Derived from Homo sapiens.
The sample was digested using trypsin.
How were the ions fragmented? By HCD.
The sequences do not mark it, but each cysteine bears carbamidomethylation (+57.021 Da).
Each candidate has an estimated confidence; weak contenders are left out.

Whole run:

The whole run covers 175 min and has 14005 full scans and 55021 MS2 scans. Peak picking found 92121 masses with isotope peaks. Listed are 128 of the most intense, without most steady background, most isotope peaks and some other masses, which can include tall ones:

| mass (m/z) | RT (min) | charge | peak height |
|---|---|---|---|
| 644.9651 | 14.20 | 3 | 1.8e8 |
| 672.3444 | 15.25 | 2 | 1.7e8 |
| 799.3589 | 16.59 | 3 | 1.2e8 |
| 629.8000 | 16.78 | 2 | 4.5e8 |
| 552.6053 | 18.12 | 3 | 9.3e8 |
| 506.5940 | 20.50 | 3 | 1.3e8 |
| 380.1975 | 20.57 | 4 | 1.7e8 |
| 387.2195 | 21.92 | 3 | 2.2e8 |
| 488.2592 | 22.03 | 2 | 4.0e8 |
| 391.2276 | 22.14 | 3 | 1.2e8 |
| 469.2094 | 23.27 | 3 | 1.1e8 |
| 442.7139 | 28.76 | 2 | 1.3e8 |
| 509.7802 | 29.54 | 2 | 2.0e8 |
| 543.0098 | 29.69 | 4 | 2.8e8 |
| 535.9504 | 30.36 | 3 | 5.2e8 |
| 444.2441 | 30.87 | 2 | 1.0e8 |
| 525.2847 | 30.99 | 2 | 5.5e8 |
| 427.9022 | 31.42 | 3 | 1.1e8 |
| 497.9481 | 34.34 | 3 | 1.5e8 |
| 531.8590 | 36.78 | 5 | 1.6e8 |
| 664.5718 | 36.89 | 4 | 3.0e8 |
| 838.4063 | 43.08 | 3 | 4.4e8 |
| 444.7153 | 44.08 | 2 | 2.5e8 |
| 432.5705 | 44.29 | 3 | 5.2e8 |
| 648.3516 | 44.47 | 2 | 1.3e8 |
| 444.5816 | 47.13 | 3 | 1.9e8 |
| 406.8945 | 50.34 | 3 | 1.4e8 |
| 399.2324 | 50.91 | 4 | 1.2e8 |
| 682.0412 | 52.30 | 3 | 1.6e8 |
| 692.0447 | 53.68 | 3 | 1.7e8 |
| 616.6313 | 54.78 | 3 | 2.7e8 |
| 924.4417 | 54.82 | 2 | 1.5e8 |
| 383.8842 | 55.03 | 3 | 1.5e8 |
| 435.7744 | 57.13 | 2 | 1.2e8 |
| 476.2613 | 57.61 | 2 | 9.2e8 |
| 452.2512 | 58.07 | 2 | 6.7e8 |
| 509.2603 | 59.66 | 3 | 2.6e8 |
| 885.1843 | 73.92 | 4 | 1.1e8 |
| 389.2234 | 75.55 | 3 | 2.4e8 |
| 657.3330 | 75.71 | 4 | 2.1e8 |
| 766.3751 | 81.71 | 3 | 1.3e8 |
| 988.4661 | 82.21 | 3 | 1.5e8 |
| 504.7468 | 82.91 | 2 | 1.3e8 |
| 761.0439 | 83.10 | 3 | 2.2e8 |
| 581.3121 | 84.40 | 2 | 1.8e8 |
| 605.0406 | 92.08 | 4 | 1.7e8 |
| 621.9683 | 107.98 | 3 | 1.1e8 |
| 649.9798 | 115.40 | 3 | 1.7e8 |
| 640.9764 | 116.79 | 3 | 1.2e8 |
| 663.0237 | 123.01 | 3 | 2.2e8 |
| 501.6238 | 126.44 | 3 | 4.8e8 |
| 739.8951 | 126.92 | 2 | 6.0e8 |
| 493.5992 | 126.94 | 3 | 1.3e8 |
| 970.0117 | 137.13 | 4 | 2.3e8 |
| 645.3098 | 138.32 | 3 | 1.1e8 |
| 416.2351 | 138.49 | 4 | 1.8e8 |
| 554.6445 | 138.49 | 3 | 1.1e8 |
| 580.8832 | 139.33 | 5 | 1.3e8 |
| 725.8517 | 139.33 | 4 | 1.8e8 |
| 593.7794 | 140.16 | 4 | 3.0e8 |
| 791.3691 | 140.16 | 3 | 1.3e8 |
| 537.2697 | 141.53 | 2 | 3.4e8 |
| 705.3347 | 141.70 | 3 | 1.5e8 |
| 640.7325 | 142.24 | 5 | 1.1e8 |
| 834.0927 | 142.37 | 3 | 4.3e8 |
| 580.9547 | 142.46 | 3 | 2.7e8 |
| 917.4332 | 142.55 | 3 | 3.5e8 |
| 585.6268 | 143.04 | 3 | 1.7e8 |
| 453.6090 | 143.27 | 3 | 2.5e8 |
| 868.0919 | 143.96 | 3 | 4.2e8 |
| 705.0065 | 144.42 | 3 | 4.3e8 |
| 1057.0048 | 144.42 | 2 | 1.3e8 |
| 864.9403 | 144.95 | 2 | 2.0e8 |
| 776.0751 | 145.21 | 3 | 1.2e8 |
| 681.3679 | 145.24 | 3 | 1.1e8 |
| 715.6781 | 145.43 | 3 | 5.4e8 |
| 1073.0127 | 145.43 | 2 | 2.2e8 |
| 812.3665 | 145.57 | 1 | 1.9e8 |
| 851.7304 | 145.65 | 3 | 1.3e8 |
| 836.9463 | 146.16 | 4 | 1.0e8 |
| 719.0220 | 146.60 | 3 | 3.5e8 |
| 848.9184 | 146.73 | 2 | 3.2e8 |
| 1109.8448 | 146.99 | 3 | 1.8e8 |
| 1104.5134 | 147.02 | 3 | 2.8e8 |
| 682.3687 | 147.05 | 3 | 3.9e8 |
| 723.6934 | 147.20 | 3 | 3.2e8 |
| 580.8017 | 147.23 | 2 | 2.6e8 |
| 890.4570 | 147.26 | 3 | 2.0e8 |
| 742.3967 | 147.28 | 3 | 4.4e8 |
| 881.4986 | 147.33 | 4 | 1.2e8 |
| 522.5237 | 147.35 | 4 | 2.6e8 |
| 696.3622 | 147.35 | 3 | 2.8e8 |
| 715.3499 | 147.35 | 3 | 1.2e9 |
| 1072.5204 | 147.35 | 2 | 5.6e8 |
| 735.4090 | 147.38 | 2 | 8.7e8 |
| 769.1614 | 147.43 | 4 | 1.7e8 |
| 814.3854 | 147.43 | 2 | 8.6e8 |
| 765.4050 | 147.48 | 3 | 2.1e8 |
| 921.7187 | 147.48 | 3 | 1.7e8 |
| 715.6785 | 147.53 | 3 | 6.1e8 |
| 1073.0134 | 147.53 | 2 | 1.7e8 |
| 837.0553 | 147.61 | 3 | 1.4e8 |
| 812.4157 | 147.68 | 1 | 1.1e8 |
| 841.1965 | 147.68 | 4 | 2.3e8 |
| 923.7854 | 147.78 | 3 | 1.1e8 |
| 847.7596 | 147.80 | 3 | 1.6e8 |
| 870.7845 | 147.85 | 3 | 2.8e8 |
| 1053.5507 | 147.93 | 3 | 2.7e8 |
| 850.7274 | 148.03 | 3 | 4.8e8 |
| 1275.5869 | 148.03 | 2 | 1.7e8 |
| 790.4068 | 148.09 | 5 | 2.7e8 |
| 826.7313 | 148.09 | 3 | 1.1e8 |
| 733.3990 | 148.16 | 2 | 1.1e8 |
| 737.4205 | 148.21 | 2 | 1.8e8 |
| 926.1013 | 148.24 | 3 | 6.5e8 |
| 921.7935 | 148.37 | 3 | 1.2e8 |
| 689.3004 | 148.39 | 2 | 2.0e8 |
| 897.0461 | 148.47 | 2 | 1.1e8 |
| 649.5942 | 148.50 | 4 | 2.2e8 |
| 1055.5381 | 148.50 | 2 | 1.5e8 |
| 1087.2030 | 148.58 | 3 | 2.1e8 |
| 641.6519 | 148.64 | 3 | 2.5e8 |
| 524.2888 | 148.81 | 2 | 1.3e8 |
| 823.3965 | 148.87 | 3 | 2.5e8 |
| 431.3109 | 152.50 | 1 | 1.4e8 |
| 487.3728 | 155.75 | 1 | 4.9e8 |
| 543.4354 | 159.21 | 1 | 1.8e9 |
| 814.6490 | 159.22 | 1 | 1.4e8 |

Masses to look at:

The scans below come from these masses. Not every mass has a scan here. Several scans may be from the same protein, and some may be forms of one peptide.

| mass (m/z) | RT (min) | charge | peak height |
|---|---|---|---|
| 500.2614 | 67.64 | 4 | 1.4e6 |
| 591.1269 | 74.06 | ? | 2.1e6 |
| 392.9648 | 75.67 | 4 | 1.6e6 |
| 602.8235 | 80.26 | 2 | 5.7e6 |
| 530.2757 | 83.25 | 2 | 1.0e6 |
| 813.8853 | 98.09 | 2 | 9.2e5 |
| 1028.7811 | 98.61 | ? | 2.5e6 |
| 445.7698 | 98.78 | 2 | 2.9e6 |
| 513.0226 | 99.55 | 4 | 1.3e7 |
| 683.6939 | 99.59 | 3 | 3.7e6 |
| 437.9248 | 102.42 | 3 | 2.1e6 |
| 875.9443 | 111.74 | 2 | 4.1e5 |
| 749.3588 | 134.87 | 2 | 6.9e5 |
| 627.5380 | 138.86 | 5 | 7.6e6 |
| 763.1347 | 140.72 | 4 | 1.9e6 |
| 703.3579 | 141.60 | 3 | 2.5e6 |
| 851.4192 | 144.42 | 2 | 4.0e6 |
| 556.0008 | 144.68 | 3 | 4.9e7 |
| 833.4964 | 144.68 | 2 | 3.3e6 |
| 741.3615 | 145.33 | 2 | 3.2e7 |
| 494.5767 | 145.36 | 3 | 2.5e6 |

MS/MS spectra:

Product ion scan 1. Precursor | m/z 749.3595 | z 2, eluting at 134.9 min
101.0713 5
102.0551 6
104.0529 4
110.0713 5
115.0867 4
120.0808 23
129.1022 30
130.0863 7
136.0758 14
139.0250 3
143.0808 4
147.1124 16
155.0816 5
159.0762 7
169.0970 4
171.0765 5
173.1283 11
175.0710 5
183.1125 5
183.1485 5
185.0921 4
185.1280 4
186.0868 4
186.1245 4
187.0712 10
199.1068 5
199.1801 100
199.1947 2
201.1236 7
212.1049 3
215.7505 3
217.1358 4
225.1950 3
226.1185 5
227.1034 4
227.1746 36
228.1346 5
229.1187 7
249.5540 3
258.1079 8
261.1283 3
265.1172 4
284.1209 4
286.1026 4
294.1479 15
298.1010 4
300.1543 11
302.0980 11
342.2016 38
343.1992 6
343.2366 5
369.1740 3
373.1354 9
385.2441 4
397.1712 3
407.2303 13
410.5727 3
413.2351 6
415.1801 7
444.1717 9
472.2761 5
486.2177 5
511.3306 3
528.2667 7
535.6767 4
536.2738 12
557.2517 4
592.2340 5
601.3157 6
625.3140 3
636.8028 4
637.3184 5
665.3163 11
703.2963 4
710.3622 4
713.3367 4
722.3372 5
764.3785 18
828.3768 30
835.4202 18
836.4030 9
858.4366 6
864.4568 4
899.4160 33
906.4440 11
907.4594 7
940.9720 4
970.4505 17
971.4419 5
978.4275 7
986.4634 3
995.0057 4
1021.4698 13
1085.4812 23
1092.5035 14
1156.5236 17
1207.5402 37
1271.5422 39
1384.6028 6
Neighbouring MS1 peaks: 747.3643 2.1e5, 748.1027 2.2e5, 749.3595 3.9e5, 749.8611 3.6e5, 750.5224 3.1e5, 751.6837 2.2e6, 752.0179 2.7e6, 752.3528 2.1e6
Suggested sequence: LLDADAAYEELM(ox)K - 99%
Annotated peaks: 147.1124 y1 +K, 294.1479 y2 +M(ox), 407.2303 y3 +L, 536.2738 y4 +E, 665.3163 y5 +E, 828.3768 y6 +Y, 899.4160 y7 +A, 970.4505 y8 +A, 1085.4812 y9 +D, 1156.5236 y10 +A, 1271.5422 y11 +D, 227.1746 b2 +LL, 342.2016 b3 +D, 413.2351 b4 +A, 528.2667 b5 +D, 129.1022 y1-H2O, 130.0863 y1-NH3, 472.2761 y4-CH4SO, 601.3157 y5-CH4SO, 764.3785 y6-CH4SO, 835.4202 y7-CH4SO, 1207.5402 y11-CH4SO, 199.1801 a2, 385.2441 a4, 115.0867 AA-CO internal, 143.0808 AA internal, 159.0762 DA-CO internal, 187.0712 DA internal, 201.1236 LD-CO internal, 229.1187 LD internal, 258.1079 ADA internal, 261.1283 LM(ox) internal, 300.1543 LDA internal, 302.0980 DAD internal, 373.1354 DADA internal, 415.1801 LDAD internal, 102.0551 imm(E), 104.0529 imm(M), 136.0758 imm(Y)

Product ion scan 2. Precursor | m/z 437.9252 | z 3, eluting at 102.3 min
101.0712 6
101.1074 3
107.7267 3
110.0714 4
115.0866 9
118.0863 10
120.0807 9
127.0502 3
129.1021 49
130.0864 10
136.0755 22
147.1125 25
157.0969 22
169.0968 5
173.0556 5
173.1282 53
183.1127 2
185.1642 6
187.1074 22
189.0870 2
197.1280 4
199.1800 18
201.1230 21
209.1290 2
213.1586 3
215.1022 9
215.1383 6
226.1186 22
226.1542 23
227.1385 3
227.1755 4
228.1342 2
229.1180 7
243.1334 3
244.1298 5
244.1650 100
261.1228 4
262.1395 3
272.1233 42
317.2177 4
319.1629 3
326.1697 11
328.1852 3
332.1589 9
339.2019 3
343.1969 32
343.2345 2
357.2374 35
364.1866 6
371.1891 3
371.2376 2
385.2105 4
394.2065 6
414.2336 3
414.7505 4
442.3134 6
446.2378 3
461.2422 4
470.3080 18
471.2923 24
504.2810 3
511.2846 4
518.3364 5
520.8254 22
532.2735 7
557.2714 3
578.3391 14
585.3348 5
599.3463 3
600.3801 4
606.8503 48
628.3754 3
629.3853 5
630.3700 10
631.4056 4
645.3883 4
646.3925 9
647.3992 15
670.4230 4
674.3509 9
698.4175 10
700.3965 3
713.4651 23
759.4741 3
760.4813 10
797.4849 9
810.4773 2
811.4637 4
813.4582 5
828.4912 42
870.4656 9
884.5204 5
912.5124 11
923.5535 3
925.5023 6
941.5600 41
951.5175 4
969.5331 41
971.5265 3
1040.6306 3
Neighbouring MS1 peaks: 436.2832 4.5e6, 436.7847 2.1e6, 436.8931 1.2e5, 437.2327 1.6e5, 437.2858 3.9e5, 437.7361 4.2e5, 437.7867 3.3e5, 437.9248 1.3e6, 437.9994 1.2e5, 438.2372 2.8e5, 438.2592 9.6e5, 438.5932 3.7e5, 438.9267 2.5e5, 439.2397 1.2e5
Suggested sequence: VGDVIDLRTVPK - 99%
Annotated peaks: 147.1125 y1 +K, 244.1650 y2 +P, 343.2345 y3 +V, 600.3801 y5 +RT, 713.4651 y6 +L, 357.2374 y6^2, 828.4912 y7 +D, 414.7505 y7^2, 471.2923 y8^2 +I, 520.8254 y9^2 +V, 578.3391 y10^2 +D, 606.8503 y11^2 +G, 157.0969 b2 +VG, 272.1233 b3 +D, 371.1891 b4 +V, 969.5331 b9, 130.0864 y1-NH3, 226.1542 y2-H2O, 227.1385 y2-NH3, 810.4773 y7-H2O, 811.4637 y7-NH3, 951.5175 b9-H2O, 129.1021 a2, 244.1298 a3, 343.1969 a4, 173.0556 GD internal, 173.1282 TV-CO internal, 183.1127 TV-H2O internal, 185.1642 VI-CO internal, 187.1074 DV-CO internal, 197.1280 VP internal, 201.1230 TV internal, 213.1586 VI internal, 215.1022 DV internal, 229.1180 ID internal, 328.1852 DVI internal, 371.2376 LRT internal, 385.2105 GDVI internal, 470.3080 LRTV internal, 101.1074 imm(K)

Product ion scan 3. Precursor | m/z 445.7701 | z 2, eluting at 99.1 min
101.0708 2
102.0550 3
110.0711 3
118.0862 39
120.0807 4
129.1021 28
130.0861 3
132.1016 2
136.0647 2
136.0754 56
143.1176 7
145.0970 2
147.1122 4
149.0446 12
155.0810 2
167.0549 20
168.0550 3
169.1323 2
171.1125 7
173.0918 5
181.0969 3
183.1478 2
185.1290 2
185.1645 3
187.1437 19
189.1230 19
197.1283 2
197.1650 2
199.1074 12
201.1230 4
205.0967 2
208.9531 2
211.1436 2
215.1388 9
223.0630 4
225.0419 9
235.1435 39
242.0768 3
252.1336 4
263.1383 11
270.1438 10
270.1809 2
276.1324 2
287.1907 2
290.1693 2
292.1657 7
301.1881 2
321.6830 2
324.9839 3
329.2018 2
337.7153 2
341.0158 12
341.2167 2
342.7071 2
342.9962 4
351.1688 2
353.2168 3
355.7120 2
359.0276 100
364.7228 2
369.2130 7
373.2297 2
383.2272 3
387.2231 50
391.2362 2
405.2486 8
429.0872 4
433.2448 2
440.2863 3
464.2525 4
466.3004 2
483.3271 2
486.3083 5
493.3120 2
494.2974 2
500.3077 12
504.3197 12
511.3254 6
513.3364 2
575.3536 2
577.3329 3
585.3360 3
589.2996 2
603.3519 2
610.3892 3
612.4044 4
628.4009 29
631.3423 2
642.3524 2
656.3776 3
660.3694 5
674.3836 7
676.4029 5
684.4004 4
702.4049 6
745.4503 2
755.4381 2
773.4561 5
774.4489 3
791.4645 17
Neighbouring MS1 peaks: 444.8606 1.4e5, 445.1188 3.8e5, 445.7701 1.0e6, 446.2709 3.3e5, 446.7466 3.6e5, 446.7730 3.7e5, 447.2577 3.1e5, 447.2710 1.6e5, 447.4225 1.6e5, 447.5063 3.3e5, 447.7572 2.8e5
Suggested sequence: VYKLPTAV - 99%
Annotated peaks: 118.0862 y1 +V, 189.1230 y2 +A, 290.1693 y3 +T, 387.2231 y4 +P, 500.3077 y5 +L, 628.4009 y6 +K, 791.4645 y7 +Y, 263.1383 b2 +VY, 391.2362 b3 +K, 504.3197 b4 +L, 301.1881 b5^2 +P, 773.4561 b7 +TA, 171.1125 y2-H2O, 369.2130 y4-H2O, 610.3892 y6-H2O, 486.3083 b4-H2O, 684.4004 b6-H2O, 342.7071 b6-H2O^2, 755.4381 b7-H2O, 235.1435 a2, 145.0970 TA-CO internal, 155.0810 TA-H2O internal, 173.0918 TA internal, 181.0969 PT-H2O internal, 183.1478 LP-CO internal, 199.1074 PT internal, 211.1436 LP internal, 252.1336 PTA-H2O internal, 270.1438 PTA internal, 292.1657 YK internal, 383.2272 LPTA internal, 405.2486 YKL internal, 440.2863 KLPT internal, 136.0754 imm(Y)

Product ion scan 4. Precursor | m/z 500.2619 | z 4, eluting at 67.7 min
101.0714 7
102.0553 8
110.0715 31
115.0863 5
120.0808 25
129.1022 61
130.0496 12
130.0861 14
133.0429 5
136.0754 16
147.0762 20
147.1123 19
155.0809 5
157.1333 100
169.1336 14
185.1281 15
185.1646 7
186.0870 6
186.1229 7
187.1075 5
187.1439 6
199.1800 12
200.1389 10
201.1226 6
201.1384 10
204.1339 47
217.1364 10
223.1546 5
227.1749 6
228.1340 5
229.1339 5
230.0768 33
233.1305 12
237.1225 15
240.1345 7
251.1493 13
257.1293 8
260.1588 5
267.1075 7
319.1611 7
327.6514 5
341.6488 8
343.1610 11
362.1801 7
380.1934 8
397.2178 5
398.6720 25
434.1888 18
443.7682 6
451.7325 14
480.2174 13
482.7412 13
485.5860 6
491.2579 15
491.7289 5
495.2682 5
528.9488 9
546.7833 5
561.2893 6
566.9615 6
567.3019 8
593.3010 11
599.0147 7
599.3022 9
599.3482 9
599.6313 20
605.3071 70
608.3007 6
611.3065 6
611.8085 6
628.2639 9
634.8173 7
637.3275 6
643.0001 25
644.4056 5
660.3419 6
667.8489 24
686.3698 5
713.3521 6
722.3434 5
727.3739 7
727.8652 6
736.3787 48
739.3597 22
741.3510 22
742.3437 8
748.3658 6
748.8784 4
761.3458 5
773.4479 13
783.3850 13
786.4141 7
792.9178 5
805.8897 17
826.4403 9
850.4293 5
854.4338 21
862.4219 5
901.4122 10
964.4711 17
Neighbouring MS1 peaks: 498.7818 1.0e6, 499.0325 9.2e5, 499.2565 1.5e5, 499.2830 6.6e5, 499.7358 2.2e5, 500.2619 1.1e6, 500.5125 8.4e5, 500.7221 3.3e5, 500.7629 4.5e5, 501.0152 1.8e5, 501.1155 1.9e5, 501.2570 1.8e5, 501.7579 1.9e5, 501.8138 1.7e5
Suggested sequence: ALDNIHLEKPQYKEDGK - 99%
Annotated peaks: 147.1123 y1 +K, 204.1339 y2 +G, 319.1611 y3 +D, 739.3597 y6 +YKE, 964.4711 y8 +PQ, 482.7412 y8^2, 546.7833 y9^2 +K, 611.3065 y10^2 +E, 667.8489 y11^2 +L, 736.3787 y12^2 +H, 491.2579 y12^3, 792.9178 y13^2 +I, 528.9488 y13^3, 566.9615 y14^3 +N, 605.3071 y15^3 +D, 643.0001 y16^3 +L, 185.1281 b2 +AL, 129.1022 y1-H2O, 130.0861 y1-NH3, 186.1229 y2-H2O, 187.1075 y2-NH3, 727.3739 y12-H2O^2, 727.8652 y12-NH3^2, 157.1333 a2, 200.1389 NI-CO internal, 223.1546 IH-CO internal, 228.1340 NI internal, 230.0768 DN internal, 251.1493 IH internal, 343.1610 LDN internal, 362.1801 HLE-H2O internal, 380.1934 HLE internal, 480.2174 DNIH internal, 761.3458 PQYKED internal, 101.0714 imm(Q), 102.0553 imm(E), 110.0715 imm(H), 136.0754 imm(Y), 611.8085 y10^2 isotope

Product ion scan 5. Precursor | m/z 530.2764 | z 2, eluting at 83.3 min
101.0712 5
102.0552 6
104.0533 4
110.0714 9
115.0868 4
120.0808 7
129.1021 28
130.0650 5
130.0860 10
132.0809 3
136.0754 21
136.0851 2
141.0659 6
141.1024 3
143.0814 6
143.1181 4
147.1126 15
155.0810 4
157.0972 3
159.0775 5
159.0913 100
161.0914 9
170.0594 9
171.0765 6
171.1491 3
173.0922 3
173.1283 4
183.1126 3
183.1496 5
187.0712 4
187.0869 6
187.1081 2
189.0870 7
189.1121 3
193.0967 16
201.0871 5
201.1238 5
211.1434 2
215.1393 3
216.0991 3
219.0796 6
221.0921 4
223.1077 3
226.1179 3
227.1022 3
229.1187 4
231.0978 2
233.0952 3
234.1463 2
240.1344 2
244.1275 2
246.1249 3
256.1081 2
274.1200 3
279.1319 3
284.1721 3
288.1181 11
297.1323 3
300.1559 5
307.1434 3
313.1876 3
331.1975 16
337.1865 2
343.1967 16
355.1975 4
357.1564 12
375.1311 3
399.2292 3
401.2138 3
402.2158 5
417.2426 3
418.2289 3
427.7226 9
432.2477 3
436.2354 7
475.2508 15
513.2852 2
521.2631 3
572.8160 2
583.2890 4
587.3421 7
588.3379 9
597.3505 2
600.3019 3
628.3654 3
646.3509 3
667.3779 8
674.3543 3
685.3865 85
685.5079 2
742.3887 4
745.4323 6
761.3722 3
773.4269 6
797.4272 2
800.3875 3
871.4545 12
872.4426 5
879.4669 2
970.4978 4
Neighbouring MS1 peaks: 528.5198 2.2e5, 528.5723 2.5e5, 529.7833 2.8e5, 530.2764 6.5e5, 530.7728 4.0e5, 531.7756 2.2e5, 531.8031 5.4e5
Suggested sequence: TSWPLGSPSK - 99%
Annotated peaks: 147.1126 y1 +K, 234.1463 y2 +S, 331.1975 y3 +P, 418.2289 y4 +S, 475.2508 y5 +G, 588.3379 y6 +L, 685.3865 y7 +P, 343.1967 y7^2, 436.2354 y8^2 +W, 189.0870 b2 +TS, 129.1021 y1-H2O, 130.0860 y1-NH3, 313.1876 y3-H2O, 667.3779 y7-H2O, 427.7226 y8-NH3^2, 171.0765 b2-H2O, 357.1564 b3-H2O, 161.0914 a2, 183.1496 PL-CO internal, 211.1434 PL internal, 246.1249 SW-CO internal, 256.1081 SW-H2O internal, 274.1200 SW internal, 355.1975 PLGS internal, 159.0913 imm(W)

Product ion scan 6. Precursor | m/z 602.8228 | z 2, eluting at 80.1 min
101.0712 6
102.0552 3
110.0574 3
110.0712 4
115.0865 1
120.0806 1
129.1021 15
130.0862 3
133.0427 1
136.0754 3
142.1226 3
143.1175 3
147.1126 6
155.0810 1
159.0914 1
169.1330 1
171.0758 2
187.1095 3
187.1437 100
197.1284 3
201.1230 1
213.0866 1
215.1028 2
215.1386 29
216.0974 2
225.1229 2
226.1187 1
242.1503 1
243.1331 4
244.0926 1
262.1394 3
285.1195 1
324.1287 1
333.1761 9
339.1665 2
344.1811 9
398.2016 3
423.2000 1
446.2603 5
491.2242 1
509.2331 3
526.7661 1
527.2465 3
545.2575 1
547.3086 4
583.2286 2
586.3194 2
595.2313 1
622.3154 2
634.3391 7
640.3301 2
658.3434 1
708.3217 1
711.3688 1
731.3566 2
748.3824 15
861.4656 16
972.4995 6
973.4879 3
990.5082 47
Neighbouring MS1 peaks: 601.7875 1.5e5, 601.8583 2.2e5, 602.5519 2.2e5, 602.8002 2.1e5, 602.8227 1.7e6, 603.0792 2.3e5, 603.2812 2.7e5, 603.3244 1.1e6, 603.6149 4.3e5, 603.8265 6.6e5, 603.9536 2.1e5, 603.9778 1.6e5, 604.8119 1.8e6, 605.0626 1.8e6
Suggested sequence: TIELNSTIADK - 99%
Annotated peaks: 147.1126 y1 +K, 262.1394 y2 +D, 333.1761 y3 +A, 446.2603 y4 +I, 547.3086 y5 +T, 634.3391 y6 +S, 748.3824 y7 +N, 861.4656 y8 +L, 990.5082 y9 +E, 215.1386 b2 +TI, 344.1811 b3 +E, 658.3434 b6 +LNS, 129.1021 y1-H2O, 130.0862 y1-NH3, 731.3566 y7-NH3, 972.4995 y9-H2O, 973.4879 y9-NH3, 197.1284 b2-H2O, 640.3301 b6-H2O, 187.1437 a2, 225.1229 IE-H2O internal, 243.1331 IE internal, 102.0552 imm(E)

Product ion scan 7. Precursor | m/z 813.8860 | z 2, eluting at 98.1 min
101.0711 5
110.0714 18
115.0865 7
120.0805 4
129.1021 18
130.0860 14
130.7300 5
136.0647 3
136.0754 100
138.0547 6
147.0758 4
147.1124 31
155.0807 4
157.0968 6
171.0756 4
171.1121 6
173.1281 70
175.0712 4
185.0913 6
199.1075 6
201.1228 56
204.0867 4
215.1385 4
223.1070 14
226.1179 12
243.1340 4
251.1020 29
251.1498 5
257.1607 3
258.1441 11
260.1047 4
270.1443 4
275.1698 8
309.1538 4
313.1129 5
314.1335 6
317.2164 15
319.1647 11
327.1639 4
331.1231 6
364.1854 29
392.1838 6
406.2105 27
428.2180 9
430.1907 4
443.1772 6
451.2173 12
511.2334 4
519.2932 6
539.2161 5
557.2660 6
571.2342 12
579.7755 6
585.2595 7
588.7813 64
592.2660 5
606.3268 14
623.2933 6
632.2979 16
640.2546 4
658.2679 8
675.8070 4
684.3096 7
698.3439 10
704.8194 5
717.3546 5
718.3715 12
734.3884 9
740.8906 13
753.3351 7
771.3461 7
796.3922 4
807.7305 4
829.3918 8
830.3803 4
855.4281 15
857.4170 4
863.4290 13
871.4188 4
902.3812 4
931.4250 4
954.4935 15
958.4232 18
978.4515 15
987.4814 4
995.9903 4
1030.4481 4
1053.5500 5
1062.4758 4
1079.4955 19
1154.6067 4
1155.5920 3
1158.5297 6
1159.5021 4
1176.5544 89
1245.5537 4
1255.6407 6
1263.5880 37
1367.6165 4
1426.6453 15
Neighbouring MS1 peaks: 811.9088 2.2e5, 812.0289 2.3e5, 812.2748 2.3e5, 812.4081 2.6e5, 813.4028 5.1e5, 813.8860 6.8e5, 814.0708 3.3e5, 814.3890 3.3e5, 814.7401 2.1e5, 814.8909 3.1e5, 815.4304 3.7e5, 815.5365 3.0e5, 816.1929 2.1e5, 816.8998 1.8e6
Suggested sequence: SLYSPTDEQSIMQK - 99%
Annotated peaks: 147.1124 y1 +K, 275.1698 y2 +Q, 406.2105 y3 +M, 519.2932 y4 +I, 606.3268 y5 +S, 734.3884 y6 +Q, 863.4290 y7 +E, 978.4515 y8 +D, 1079.4955 y9 +T, 1176.5544 y10 +P, 588.7813 y10^2, 1263.5880 y11 +S, 632.2979 y11^2, 1426.6453 y12 +Y, 201.1228 b2 +SL, 364.1854 b3 +Y, 451.2173 b4 +S, 129.1021 y1-H2O, 130.0860 y1-NH3, 257.1607 y2-H2O, 258.1441 y2-NH3, 717.3546 y6-NH3, 1062.4758 y9-NH3, 1158.5297 y10-H2O, 579.7755 y10-H2O^2, 623.2933 y11-H2O^2, 704.8194 y12-H2O^2, 173.1281 a2, 157.0968 SP-CO internal, 171.1121 PT-CO internal, 185.0913 SP internal, 199.1075 PT internal, 223.1070 YS-CO internal, 251.1020 YS internal, 260.1047 MQ internal, 314.1335 PTD internal, 443.1772 PTDE internal, 571.2342 PTDEQ internal, 658.2679 PTDEQS internal, 101.0711 imm(Q), 136.0754 imm(Y)

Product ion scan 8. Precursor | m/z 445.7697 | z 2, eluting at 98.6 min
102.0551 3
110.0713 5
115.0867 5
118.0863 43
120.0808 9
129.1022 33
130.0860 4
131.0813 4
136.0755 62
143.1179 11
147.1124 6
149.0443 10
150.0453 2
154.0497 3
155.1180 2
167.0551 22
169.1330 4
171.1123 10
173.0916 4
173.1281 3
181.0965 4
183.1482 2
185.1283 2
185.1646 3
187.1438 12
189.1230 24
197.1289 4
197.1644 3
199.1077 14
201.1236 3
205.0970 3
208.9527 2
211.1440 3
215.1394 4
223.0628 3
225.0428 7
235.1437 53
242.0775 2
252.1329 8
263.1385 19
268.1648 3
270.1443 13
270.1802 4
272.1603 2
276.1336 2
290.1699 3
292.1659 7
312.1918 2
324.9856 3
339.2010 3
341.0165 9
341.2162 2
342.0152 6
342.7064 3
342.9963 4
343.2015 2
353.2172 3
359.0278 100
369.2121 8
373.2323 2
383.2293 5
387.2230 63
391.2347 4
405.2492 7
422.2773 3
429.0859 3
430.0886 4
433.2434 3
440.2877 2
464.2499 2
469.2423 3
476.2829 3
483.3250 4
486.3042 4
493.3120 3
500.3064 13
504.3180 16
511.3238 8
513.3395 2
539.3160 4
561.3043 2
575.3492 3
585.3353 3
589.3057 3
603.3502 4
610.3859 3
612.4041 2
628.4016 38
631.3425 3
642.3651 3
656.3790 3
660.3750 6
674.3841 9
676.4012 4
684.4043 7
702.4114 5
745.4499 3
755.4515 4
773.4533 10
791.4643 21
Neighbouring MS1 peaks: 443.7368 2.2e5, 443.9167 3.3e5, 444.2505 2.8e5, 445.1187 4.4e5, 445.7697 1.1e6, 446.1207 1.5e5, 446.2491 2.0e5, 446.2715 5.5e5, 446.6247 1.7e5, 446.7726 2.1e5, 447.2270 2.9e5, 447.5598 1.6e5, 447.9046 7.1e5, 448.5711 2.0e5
Same precursor as scan 3. Shared peaks include that scan's b7, y1, y2, y3, y4, y5, y6 and y7.
Suggested sequence: VYKLPTAV - 99%
Annotated peaks: 118.0863 y1 +V, 189.1230 y2 +A, 290.1699 y3 +T, 387.2230 y4 +P, 500.3064 y5 +L, 628.4016 y6 +K, 791.4643 y7 +Y, 263.1385 b2 +VY, 391.2347 b3 +K, 504.3180 b4 +L, 702.4114 b6 +PT, 773.4533 b7 +A, 171.1123 y2-H2O, 272.1603 y3-H2O, 369.2121 y4-H2O, 610.3859 y6-H2O, 486.3042 b4-H2O, 684.4043 b6-H2O, 342.7064 b6-H2O^2, 343.2015 b6-NH3^2, 235.1437 a2, 173.0916 TA internal, 181.0965 PT-H2O internal, 183.1482 LP-CO internal, 199.1077 PT internal, 211.1440 LP internal, 252.1329 PTA-H2O internal, 270.1443 PTA internal, 292.1659 YK internal, 312.1918 LPT internal, 383.2293 LPTA internal, 405.2492 YKL internal, 440.2877 KLPT internal, 136.0755 imm(Y)

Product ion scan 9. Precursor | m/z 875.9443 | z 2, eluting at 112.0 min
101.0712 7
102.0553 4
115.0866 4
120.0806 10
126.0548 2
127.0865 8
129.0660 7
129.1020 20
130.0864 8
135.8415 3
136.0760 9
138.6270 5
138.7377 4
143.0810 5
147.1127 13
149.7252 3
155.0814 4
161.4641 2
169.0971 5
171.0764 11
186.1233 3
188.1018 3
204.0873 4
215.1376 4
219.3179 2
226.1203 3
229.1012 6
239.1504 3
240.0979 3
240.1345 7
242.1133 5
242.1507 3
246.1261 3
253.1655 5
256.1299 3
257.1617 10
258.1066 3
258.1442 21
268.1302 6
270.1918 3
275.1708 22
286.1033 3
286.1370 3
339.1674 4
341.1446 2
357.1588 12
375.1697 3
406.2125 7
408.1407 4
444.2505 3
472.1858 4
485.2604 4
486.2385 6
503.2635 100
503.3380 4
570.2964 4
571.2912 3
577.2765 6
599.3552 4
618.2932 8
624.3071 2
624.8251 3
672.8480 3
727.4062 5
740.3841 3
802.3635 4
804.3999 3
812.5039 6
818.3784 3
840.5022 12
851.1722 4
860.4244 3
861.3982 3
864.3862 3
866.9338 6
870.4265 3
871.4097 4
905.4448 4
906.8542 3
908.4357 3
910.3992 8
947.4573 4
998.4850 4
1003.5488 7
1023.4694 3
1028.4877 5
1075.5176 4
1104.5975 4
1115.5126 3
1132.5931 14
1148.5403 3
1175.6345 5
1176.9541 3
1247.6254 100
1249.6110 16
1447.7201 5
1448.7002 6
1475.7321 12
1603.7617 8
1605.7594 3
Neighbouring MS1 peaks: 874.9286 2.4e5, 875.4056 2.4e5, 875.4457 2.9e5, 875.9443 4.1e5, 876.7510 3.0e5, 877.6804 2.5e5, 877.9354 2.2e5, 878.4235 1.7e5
Suggested sequence: IRLSEQIYEDPMQK picked at isotope +1 - 99%
Annotated peaks: 147.1127 y1 +K, 275.1708 y2 +Q, 406.2125 y3 +M, 503.2635 y4 +P, 618.2932 y5 +D, 910.3992 y7 +YE, 1023.4694 y8 +I, 270.1918 b2 +IR, 599.3552 b5 +LSE, 727.4062 b6 +Q, 840.5022 b7 +I, 1003.5488 b8 +Y, 1132.5931 b9 +E, 1247.6254 b10 +D, 624.3071 b10^2, 672.8480 b11^2 +P, 1475.7321 b12 +M, 1603.7617 b13 +Q, 129.1020 y1-H2O, 130.0864 y1-NH3, 257.1617 y2-H2O, 258.1442 y2-NH3, 486.2385 y4-NH3, 253.1655 b2-NH3, 1104.5975 a9, 1447.7201 a12, 866.9338 p-NH3^2, 229.1012 PM internal, 240.0979 EQ-H2O internal, 242.1507 QI internal, 258.1066 EQ internal, 357.1588 PMQ internal, 408.1407 YED internal, 472.1858 DPMQ internal, 101.0712 imm(Q), 102.0553 imm(E), 136.0760 imm(Y)

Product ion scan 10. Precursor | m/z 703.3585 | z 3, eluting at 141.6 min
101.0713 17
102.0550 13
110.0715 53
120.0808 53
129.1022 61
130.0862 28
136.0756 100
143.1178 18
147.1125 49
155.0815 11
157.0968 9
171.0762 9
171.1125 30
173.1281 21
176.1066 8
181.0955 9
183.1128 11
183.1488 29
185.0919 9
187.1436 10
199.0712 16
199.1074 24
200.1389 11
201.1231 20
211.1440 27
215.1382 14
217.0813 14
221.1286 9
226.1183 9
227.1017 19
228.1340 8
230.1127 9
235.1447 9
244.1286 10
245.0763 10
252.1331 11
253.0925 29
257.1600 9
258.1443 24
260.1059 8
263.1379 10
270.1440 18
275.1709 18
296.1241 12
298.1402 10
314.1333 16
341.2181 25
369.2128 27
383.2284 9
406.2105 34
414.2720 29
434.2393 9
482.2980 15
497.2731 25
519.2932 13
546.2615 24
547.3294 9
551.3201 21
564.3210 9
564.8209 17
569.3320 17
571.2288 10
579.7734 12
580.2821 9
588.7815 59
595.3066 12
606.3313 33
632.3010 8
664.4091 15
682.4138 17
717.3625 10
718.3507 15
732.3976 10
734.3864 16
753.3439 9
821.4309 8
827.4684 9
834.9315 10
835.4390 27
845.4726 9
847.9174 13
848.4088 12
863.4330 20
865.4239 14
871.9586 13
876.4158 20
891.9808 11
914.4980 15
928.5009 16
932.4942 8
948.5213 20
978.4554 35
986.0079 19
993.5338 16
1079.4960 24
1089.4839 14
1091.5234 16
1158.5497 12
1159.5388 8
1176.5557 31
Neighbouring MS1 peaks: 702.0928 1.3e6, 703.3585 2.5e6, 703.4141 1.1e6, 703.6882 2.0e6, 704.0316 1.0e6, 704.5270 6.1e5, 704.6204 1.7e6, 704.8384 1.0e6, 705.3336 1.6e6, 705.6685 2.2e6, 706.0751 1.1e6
Relative to scan 7, this peptide measures about 481.30 Da heavier. Recurring here: that scan's y5, y6, y7, y8, y9, y10, y10^2 and y11^2. Moved by the same mass: that scan's b2 to 682.4138 (b7 here), b3 to 845.4726 (b8 here).
Suggested sequence: LPTAVSLYSPTDEQSIMQK - 99%
Annotated peaks: 147.1125 y1 +K, 275.1709 y2 +Q, 406.2105 y3 +M, 519.2932 y4 +I, 606.3313 y5 +S, 734.3864 y6 +Q, 863.4330 y7 +E, 978.4554 y8 +D, 1079.4960 y9 +T, 1176.5557 y10 +P, 588.7815 y10^2, 632.3010 y11^2 +S, 211.1440 b2 +LP, 383.2284 b4 +TA, 482.2980 b5 +V, 569.3320 b6 +S, 682.4138 b7 +L, 845.4726 b8 +Y, 129.1022 y1-H2O, 130.0862 y1-NH3, 257.1600 y2-H2O, 258.1443 y2-NH3, 717.3625 y6-NH3, 1158.5497 y10-H2O, 1159.5388 y10-NH3, 579.7734 y10-H2O^2, 551.3201 b6-H2O, 664.4091 b7-H2O, 827.4684 b8-H2O, 914.4980 b9-H2O, 183.1488 a2, 252.1331 PTA-H2O internal, 270.1440 PTA internal, 296.1241 PTD-H2O internal, 314.1333 PTD internal, 369.2128 PTAV internal, 101.0713 imm(Q), 102.0550 imm(E), 136.0756 imm(Y)

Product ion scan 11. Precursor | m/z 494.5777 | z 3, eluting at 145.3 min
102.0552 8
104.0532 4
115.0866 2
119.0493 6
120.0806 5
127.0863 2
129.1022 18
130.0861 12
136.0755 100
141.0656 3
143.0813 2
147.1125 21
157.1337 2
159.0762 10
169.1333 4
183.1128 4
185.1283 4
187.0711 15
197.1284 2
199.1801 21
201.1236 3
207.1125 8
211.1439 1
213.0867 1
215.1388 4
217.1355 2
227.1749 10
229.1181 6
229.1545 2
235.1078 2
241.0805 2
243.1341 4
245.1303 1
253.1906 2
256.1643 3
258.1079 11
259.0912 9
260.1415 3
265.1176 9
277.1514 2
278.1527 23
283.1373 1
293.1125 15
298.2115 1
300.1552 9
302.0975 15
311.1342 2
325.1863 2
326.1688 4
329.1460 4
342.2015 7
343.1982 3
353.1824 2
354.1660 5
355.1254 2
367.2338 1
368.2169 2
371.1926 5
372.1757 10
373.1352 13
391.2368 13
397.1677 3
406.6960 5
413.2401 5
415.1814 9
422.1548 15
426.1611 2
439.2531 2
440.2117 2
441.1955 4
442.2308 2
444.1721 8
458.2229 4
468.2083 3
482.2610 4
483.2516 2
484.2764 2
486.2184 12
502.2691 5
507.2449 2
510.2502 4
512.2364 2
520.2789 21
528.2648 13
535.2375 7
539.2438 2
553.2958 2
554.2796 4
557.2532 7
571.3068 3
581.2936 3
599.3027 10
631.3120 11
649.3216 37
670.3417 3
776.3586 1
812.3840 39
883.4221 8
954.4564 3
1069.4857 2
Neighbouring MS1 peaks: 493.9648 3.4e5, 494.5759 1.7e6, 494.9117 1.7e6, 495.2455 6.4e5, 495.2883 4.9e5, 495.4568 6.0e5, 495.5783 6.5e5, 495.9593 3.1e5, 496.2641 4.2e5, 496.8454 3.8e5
Relative to scan 1, the neutral mass is about 15.99 Da lighter. The peaks in common include that scan's b2, b3, b4, b5 and y1. Moved by the same mass: scan 1's y2 to 278.1527, y3 to 391.2368, y4 to 520.2789, y5 to 649.3216, y6 to 812.3840.
Suggested sequence: LLDADAAYEELMK - 99%
Annotated peaks: 147.1125 y1 +K, 278.1527 y2 +M, 391.2368 y3 +L, 520.2789 y4 +E, 649.3216 y5 +E, 812.3840 y6 +Y, 406.6960 y6^2, 883.4221 y7 +A, 954.4564 y8 +A, 1069.4857 y9 +D, 227.1749 b2 +LL, 342.2015 b3 +D, 413.2401 b4 +A, 528.2648 b5 +D, 599.3027 b6 +A, 670.3417 b7 +A, 129.1022 y1-H2O, 130.0861 y1-NH3, 260.1415 y2-H2O, 502.2691 y4-H2O, 631.3120 y5-H2O, 510.2502 b5-H2O, 581.2936 b6-H2O, 199.1801 a2, 571.3068 a6, 115.0866 AA-CO internal, 143.0813 AA internal, 159.0762 DA-CO internal, 187.0711 DA internal, 201.1236 LD-CO internal, 207.1125 AY-CO internal, 215.1388 EL-CO internal, 217.1355 LM-CO internal, 229.1181 LD internal, 235.1078 AY internal, 241.0805 EE-H2O internal, 243.1341 EL internal, 245.1303 LM internal, 258.1079 ADA internal, 259.0912 EE internal, 265.1176 YE-CO internal, 293.1125 YE internal, 300.1552 LDA internal, 302.0975 DAD internal, 329.1460 ADAA internal, 354.1660 EEL-H2O internal, 372.1757 EEL internal, 373.1352 DADA internal, 415.1814 LDAD internal, 422.1548 YEE internal, 535.2375 YEEL internal, 102.0552 imm(E), 104.0532 imm(M), 136.0755 imm(Y)

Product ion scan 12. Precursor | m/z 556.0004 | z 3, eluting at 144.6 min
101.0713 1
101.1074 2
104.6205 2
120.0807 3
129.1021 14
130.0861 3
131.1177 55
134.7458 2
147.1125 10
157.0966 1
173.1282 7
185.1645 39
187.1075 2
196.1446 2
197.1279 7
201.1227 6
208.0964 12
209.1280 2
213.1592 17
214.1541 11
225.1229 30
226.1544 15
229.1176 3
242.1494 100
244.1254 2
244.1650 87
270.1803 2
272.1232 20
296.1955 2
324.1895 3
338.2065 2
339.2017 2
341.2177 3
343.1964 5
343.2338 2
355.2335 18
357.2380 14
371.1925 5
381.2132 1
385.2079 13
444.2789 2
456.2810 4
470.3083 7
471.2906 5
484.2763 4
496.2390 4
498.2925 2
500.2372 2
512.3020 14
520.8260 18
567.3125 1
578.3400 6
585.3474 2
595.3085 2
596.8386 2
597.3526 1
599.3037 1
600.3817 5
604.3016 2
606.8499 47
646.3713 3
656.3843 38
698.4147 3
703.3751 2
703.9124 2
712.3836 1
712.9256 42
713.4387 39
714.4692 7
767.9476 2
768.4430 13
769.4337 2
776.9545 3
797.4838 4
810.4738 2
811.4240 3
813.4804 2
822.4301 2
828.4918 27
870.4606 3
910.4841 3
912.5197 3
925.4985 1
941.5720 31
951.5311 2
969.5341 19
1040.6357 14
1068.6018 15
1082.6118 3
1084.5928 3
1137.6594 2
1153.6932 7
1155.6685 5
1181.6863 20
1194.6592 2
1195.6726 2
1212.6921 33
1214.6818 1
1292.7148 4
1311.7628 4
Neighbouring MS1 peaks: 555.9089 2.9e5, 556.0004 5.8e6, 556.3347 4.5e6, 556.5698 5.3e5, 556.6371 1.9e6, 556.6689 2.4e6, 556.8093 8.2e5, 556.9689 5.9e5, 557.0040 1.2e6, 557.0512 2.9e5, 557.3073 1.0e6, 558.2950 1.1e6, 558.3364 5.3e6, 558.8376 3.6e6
Against scan 2, the neutral mass is about 354.23 Da heavier. Shared peaks include that scan's y3, y5, y6^2, y7, y8^2, y9^2, y10^2 and y11^2.
Suggested sequence: LQLVGDVIDLRTVPK - 99%
Annotated peaks: 147.1125 y1 +K, 244.1650 y2 +P, 343.2338 y3 +V, 444.2789 y4 +T, 600.3817 y5 +R, 357.2380 y6^2 +L, 828.4918 y7 +D, 941.5720 y8 +I, 471.2906 y8^2, 1040.6357 y9 +V, 520.8260 y9^2, 1155.6685 y10 +D, 578.3400 y10^2, 1212.6921 y11 +G, 606.8499 y11^2, 1311.7628 y12 +V, 656.3843 y12^2, 712.9256 y13^2 +L, 776.9545 y14^2 +Q, 242.1494 b2 +LQ, 355.2335 b3 +L, 129.1021 y1-H2O, 130.0861 y1-NH3, 226.1544 y2-H2O, 810.4738 y7-H2O, 1137.6594 y10-H2O, 1195.6726 y11-NH3, 767.9476 y14-H2O^2, 768.4430 y14-NH3^2, 225.1229 b2-NH3, 338.2065 b3-NH3, 214.1541 a2, 157.0966 VG internal, 173.1282 TV-CO internal, 185.1645 LV-CO internal, 197.1279 VP internal, 201.1227 TV internal, 213.1592 LV internal, 229.1176 ID internal, 270.1803 LVG internal, 272.1232 VGD internal, 341.2177 QLV internal, 371.1925 VGDV internal, 385.2079 LVGD internal, 470.3083 LRTV internal, 101.0713 imm(Q), 101.1074 imm(K)

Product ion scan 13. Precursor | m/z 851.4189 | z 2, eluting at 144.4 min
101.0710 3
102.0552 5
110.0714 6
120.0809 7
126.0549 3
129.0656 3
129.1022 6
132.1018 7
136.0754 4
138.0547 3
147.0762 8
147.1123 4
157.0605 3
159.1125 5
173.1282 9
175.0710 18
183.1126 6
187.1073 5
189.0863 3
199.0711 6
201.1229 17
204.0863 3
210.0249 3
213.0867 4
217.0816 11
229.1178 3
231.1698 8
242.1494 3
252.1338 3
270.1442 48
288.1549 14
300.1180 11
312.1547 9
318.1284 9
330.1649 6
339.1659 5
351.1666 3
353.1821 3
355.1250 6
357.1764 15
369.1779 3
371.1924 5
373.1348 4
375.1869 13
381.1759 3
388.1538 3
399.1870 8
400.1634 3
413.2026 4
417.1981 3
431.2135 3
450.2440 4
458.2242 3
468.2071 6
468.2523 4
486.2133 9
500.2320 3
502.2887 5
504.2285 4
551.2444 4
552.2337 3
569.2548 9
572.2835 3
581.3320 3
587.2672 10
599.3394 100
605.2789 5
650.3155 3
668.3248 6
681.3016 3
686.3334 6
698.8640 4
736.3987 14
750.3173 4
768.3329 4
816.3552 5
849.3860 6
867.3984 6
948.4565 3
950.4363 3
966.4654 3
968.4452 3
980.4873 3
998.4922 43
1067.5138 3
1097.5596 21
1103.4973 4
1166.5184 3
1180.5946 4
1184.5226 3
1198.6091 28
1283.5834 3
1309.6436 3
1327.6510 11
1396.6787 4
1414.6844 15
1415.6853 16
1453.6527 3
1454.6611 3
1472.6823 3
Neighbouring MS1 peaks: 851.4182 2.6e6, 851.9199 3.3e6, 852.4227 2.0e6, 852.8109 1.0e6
Suggested sequence: SSLSETVFDHPPSSVI - 99%
Annotated peaks: 132.1018 y1 +I, 231.1698 y2 +V, 502.2887 y5 +PSS, 599.3394 y6 +P, 736.3987 y7 +H, 998.4922 y9 +FD, 1097.5596 y10 +V, 1198.6091 y11 +T, 1327.6510 y12 +E, 1414.6844 y13 +S, 175.0710 b2 +SS, 288.1549 b3 +L, 375.1869 b4 +S, 504.2285 b5 +E, 605.2789 b6 +T, 1103.4973 b10, 581.3320 y6-H2O, 980.4873 y9-H2O, 1180.5946 y11-H2O, 1309.6436 y12-H2O, 1396.6787 y13-H2O, 157.0605 b2-H2O, 270.1442 b3-H2O, 357.1764 b4-H2O, 587.2672 b6-H2O, 686.3334 b7-H2O, 1453.6527 b14-H2O, 147.0762 a2, 159.1125 SV-CO internal, 173.1282 SL-CO internal, 183.1126 SL-H2O internal, 187.1073 SV internal, 189.0863 SE-CO internal, 199.0711 SE-H2O internal, 201.1229 SL internal, 217.0816 SE internal, 300.1180 SET-H2O internal, 312.1547 LSE-H2O internal, 318.1284 SET internal, 330.1649 LSE internal, 369.1779 PPSS internal, 371.1924 PSSV internal, 400.1634 FDH internal, 417.1981 SLSE internal, 431.2135 LSET internal, 102.0552 imm(E), 110.0714 imm(H), 120.0809 imm(F), 1415.6853 y13 isotope, 1454.6611 b14-H2O isotope

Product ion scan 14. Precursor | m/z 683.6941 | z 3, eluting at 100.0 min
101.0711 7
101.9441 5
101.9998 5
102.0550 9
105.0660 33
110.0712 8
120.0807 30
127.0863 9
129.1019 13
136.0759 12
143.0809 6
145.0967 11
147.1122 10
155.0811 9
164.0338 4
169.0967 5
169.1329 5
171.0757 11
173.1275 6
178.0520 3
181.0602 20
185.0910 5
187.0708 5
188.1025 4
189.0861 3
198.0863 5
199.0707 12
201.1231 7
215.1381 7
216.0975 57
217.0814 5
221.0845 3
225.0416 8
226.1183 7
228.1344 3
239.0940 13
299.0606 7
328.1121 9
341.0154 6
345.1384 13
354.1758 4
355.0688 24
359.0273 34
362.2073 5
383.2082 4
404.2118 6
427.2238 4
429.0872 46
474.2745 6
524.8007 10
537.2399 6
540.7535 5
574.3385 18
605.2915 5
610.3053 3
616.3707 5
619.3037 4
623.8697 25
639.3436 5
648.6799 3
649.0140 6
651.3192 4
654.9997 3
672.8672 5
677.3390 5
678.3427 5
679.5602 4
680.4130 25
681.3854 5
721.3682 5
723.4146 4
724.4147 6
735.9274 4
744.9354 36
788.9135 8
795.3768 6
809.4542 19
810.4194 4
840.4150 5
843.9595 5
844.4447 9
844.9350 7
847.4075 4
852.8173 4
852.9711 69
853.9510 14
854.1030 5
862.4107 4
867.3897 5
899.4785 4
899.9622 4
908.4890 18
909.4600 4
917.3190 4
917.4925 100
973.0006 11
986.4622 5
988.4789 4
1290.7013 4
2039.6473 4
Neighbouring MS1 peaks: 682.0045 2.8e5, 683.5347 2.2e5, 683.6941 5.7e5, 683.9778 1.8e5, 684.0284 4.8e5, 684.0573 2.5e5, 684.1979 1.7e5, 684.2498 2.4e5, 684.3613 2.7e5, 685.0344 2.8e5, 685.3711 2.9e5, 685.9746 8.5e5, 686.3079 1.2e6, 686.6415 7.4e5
Suggested sequence: SQESEELVVTGGGGLRRFK - 99%
Annotated peaks: 147.1122 y1 +K, 474.2745 y9^2, 524.8007 y10^2 +T, 574.3385 y11^2 +V, 623.8697 y12^2 +V, 680.4130 y13^2 +L, 744.9354 y14^2 +E, 809.4542 y15^2 +E, 852.9711 y16^2 +S, 917.4925 y17^2 +E, 216.0975 b2 +SQ, 345.1384 b3 +E, 129.1019 y1-H2O, 735.9274 y14-H2O^2, 843.9595 y16-H2O^2, 908.4890 y17-H2O^2, 973.0006 y18-NH3^2, 198.0863 b2-H2O, 199.0707 b2-NH3, 328.1121 b3-NH3, 188.1025 a2, 173.1275 VT-CO internal, 189.0861 ES-CO internal, 201.1231 VT internal, 217.0814 ES internal, 228.1344 GGL internal, 101.0711 imm(Q), 102.0550 imm(E), 120.0807 imm(F)

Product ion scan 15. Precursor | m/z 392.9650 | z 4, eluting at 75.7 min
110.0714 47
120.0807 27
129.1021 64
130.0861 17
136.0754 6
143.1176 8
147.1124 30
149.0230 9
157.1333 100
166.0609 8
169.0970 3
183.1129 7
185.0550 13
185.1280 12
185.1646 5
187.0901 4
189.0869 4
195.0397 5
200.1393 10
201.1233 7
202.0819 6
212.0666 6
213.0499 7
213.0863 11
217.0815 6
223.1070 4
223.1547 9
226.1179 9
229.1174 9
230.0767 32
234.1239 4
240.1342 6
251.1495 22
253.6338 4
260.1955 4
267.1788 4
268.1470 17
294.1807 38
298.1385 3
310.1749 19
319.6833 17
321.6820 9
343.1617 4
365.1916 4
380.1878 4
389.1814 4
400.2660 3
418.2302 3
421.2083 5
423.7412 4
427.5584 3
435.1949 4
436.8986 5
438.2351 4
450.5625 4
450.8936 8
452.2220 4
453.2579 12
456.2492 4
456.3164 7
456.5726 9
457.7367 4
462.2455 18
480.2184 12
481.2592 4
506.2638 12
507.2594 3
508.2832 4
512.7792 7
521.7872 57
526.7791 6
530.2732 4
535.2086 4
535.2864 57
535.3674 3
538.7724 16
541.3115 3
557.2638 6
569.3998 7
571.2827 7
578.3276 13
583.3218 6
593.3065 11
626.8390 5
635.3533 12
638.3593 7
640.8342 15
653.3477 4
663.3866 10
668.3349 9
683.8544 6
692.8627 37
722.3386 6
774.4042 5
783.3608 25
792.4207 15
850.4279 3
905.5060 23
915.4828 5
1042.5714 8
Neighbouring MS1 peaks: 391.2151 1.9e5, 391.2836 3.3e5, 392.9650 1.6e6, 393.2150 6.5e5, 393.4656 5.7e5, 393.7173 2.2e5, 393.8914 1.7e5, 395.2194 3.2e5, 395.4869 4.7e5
Against scan 4, the neutral mass is about 429.19 Da lighter. Recurring here: scan 4's b2 and y1. Shifted by that mass, divided by the ion's charge: scan 4's y6 to 310.1749 (y2 here), y8 to 535.2864 (y4 here), y8^2 to 268.1470 (y4^2 here), y11^2 to 453.2579 (y7^2 here), y12^2 to 521.7872 (y8^2 here).
Suggested sequence: ALDNIHLEKPQYK - 99%
Annotated peaks: 147.1124 y1 +K, 310.1749 y2 +Y, 438.2351 y3 +Q, 535.2864 y4 +P, 268.1470 y4^2, 663.3866 y5 +K, 792.4207 y6 +E, 905.5060 y7 +L, 453.2579 y7^2, 1042.5714 y8 +H, 521.7872 y8^2, 578.3276 y9^2 +I, 635.3533 y10^2 +N, 692.8627 y11^2 +D, 462.2455 y11^3, 185.1280 b2 +AL, 129.1021 y1-H2O, 130.0861 y1-NH3, 421.2083 y3-NH3, 774.4042 y6-H2O, 512.7792 y8-H2O^2, 626.8390 y10-NH3^2, 683.8544 y11-H2O^2, 157.1333 a2, 201.1233 LD-CO internal, 202.0819 DN-CO internal, 223.1547 IH-CO internal, 226.1179 PQ internal, 229.1174 LD internal, 230.0767 DN internal, 251.1495 IH internal, 343.1617 LDN internal, 365.1916 NIH internal, 389.1814 PQY internal, 480.2184 DNIH internal, 508.2832 HLEK internal, 110.0714 imm(H), 136.0754 imm(Y)

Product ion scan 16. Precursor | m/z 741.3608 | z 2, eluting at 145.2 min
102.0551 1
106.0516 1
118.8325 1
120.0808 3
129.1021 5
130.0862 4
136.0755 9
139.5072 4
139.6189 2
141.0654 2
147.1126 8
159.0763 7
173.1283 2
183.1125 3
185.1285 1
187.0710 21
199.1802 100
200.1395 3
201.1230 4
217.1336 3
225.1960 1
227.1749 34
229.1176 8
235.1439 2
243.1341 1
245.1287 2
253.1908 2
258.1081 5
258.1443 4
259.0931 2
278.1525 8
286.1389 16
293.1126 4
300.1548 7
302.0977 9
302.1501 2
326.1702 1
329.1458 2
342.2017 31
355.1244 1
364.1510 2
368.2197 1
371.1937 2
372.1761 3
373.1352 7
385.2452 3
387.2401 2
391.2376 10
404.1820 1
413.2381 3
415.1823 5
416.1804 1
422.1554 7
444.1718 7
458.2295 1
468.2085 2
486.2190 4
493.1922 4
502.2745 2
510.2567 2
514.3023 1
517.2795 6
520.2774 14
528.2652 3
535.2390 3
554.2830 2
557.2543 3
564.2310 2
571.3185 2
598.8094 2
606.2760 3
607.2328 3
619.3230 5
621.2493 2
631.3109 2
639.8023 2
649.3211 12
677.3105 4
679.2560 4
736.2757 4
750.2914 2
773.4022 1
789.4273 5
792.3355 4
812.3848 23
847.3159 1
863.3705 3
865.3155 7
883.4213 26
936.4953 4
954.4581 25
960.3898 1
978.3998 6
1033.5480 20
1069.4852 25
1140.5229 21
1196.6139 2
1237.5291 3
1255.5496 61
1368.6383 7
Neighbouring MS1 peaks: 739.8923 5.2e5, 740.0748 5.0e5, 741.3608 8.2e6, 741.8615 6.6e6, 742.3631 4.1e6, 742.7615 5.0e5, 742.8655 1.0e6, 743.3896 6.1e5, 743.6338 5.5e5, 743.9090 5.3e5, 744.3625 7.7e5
Same neutral mass as scan 11, at another charge and at about the same time. The peaks in common include scan 11's y2, y3, y4, y5, y6, y7, y8 and y9.
Suggested sequence: LLDADAAYEELMK - 99%
Annotated peaks: 147.1126 y1 +K, 278.1525 y2 +M, 391.2376 y3 +L, 520.2774 y4 +E, 649.3211 y5 +E, 812.3848 y6 +Y, 883.4213 y7 +A, 954.4581 y8 +A, 1069.4852 y9 +D, 1140.5229 y10 +A, 1255.5496 y11 +D, 1368.6383 y12 +L, 227.1749 b2 +LL, 342.2017 b3 +D, 413.2381 b4 +A, 528.2652 b5 +D, 129.1021 y1-H2O, 130.0862 y1-NH3, 631.3109 y5-H2O, 1237.5291 y11-H2O, 510.2567 b5-H2O, 199.1802 a2, 385.2452 a4, 201.1230 LD-CO internal, 229.1176 LD internal, 243.1341 EL internal, 258.1081 ADA internal, 259.0931 EE internal, 293.1126 YE internal, 300.1548 LDA internal, 302.0977 DAD internal, 329.1458 ADAA internal, 364.1510 AYE internal, 372.1761 EEL internal, 373.1352 DADA internal, 415.1823 LDAD internal, 422.1554 YEE internal, 493.1922 AYEE internal, 535.2390 YEEL internal, 102.0551 imm(E), 136.0755 imm(Y)
Looks chimeric with: GEVYPFGIVGMANK/2 at m/z 741.37, with 187.0710 b2, 286.1389 b3, 619.3230 y6, 789.4273 y8, 936.4953 y9, 1033.5480 y10, 1196.6139 y11

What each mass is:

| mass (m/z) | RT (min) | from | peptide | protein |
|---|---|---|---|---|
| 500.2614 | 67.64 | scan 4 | ALDNIHLEKPQYKEDGK | PCLO |
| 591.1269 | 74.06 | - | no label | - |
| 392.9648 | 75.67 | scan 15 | ALDNIHLEKPQYK | PCLO |
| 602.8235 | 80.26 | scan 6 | TIELNSTIADK | PCLO |
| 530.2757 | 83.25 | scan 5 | TSWPLGSPSK | PCLO |
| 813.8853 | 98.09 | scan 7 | SLYSPTDEQSIMQK | PCLO |
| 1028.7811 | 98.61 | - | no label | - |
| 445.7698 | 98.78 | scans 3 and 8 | VYKLPTAV | PCLO |
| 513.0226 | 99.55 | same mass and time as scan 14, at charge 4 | SQESEELVVTGGGGLRRFK | PCLO |
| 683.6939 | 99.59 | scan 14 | SQESEELVVTGGGGLRRFK | PCLO |
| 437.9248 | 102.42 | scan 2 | VGDVIDLRTVPK | PCLO |
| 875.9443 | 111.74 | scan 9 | IRLSEQIYEDPMQK picked at isotope +1 | PCLO |
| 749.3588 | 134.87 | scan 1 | LLDADAAYEELM(ox)K | PCLO |
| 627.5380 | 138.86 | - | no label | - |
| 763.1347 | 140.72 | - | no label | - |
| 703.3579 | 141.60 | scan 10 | LPTAVSLYSPTDEQSIMQK | PCLO |
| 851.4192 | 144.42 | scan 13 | SSLSETVFDHPPSSVI | PCLO |
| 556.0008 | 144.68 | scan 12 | LQLVGDVIDLRTVPK | PCLO |
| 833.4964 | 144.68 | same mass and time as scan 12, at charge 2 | LQLVGDVIDLRTVPK | PCLO |
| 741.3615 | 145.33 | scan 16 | LLDADAAYEELMK | PCLO |
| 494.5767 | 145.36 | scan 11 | LLDADAAYEELMK | PCLO |

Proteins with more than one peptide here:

- Scans 1, 2, 3, 4, 5, 6, 7, 8, 9, 10, 11, 12, 13, 14, 15 and 16: 13 peptides of Protein piccolo (PCLO, Q9Y6V0). These scans cover residues 1650-1679, 1883-1904, 1993-2006, 2058-2070, 2333-2348, 2602-2611 and 2704-2735 of its 5142 residues.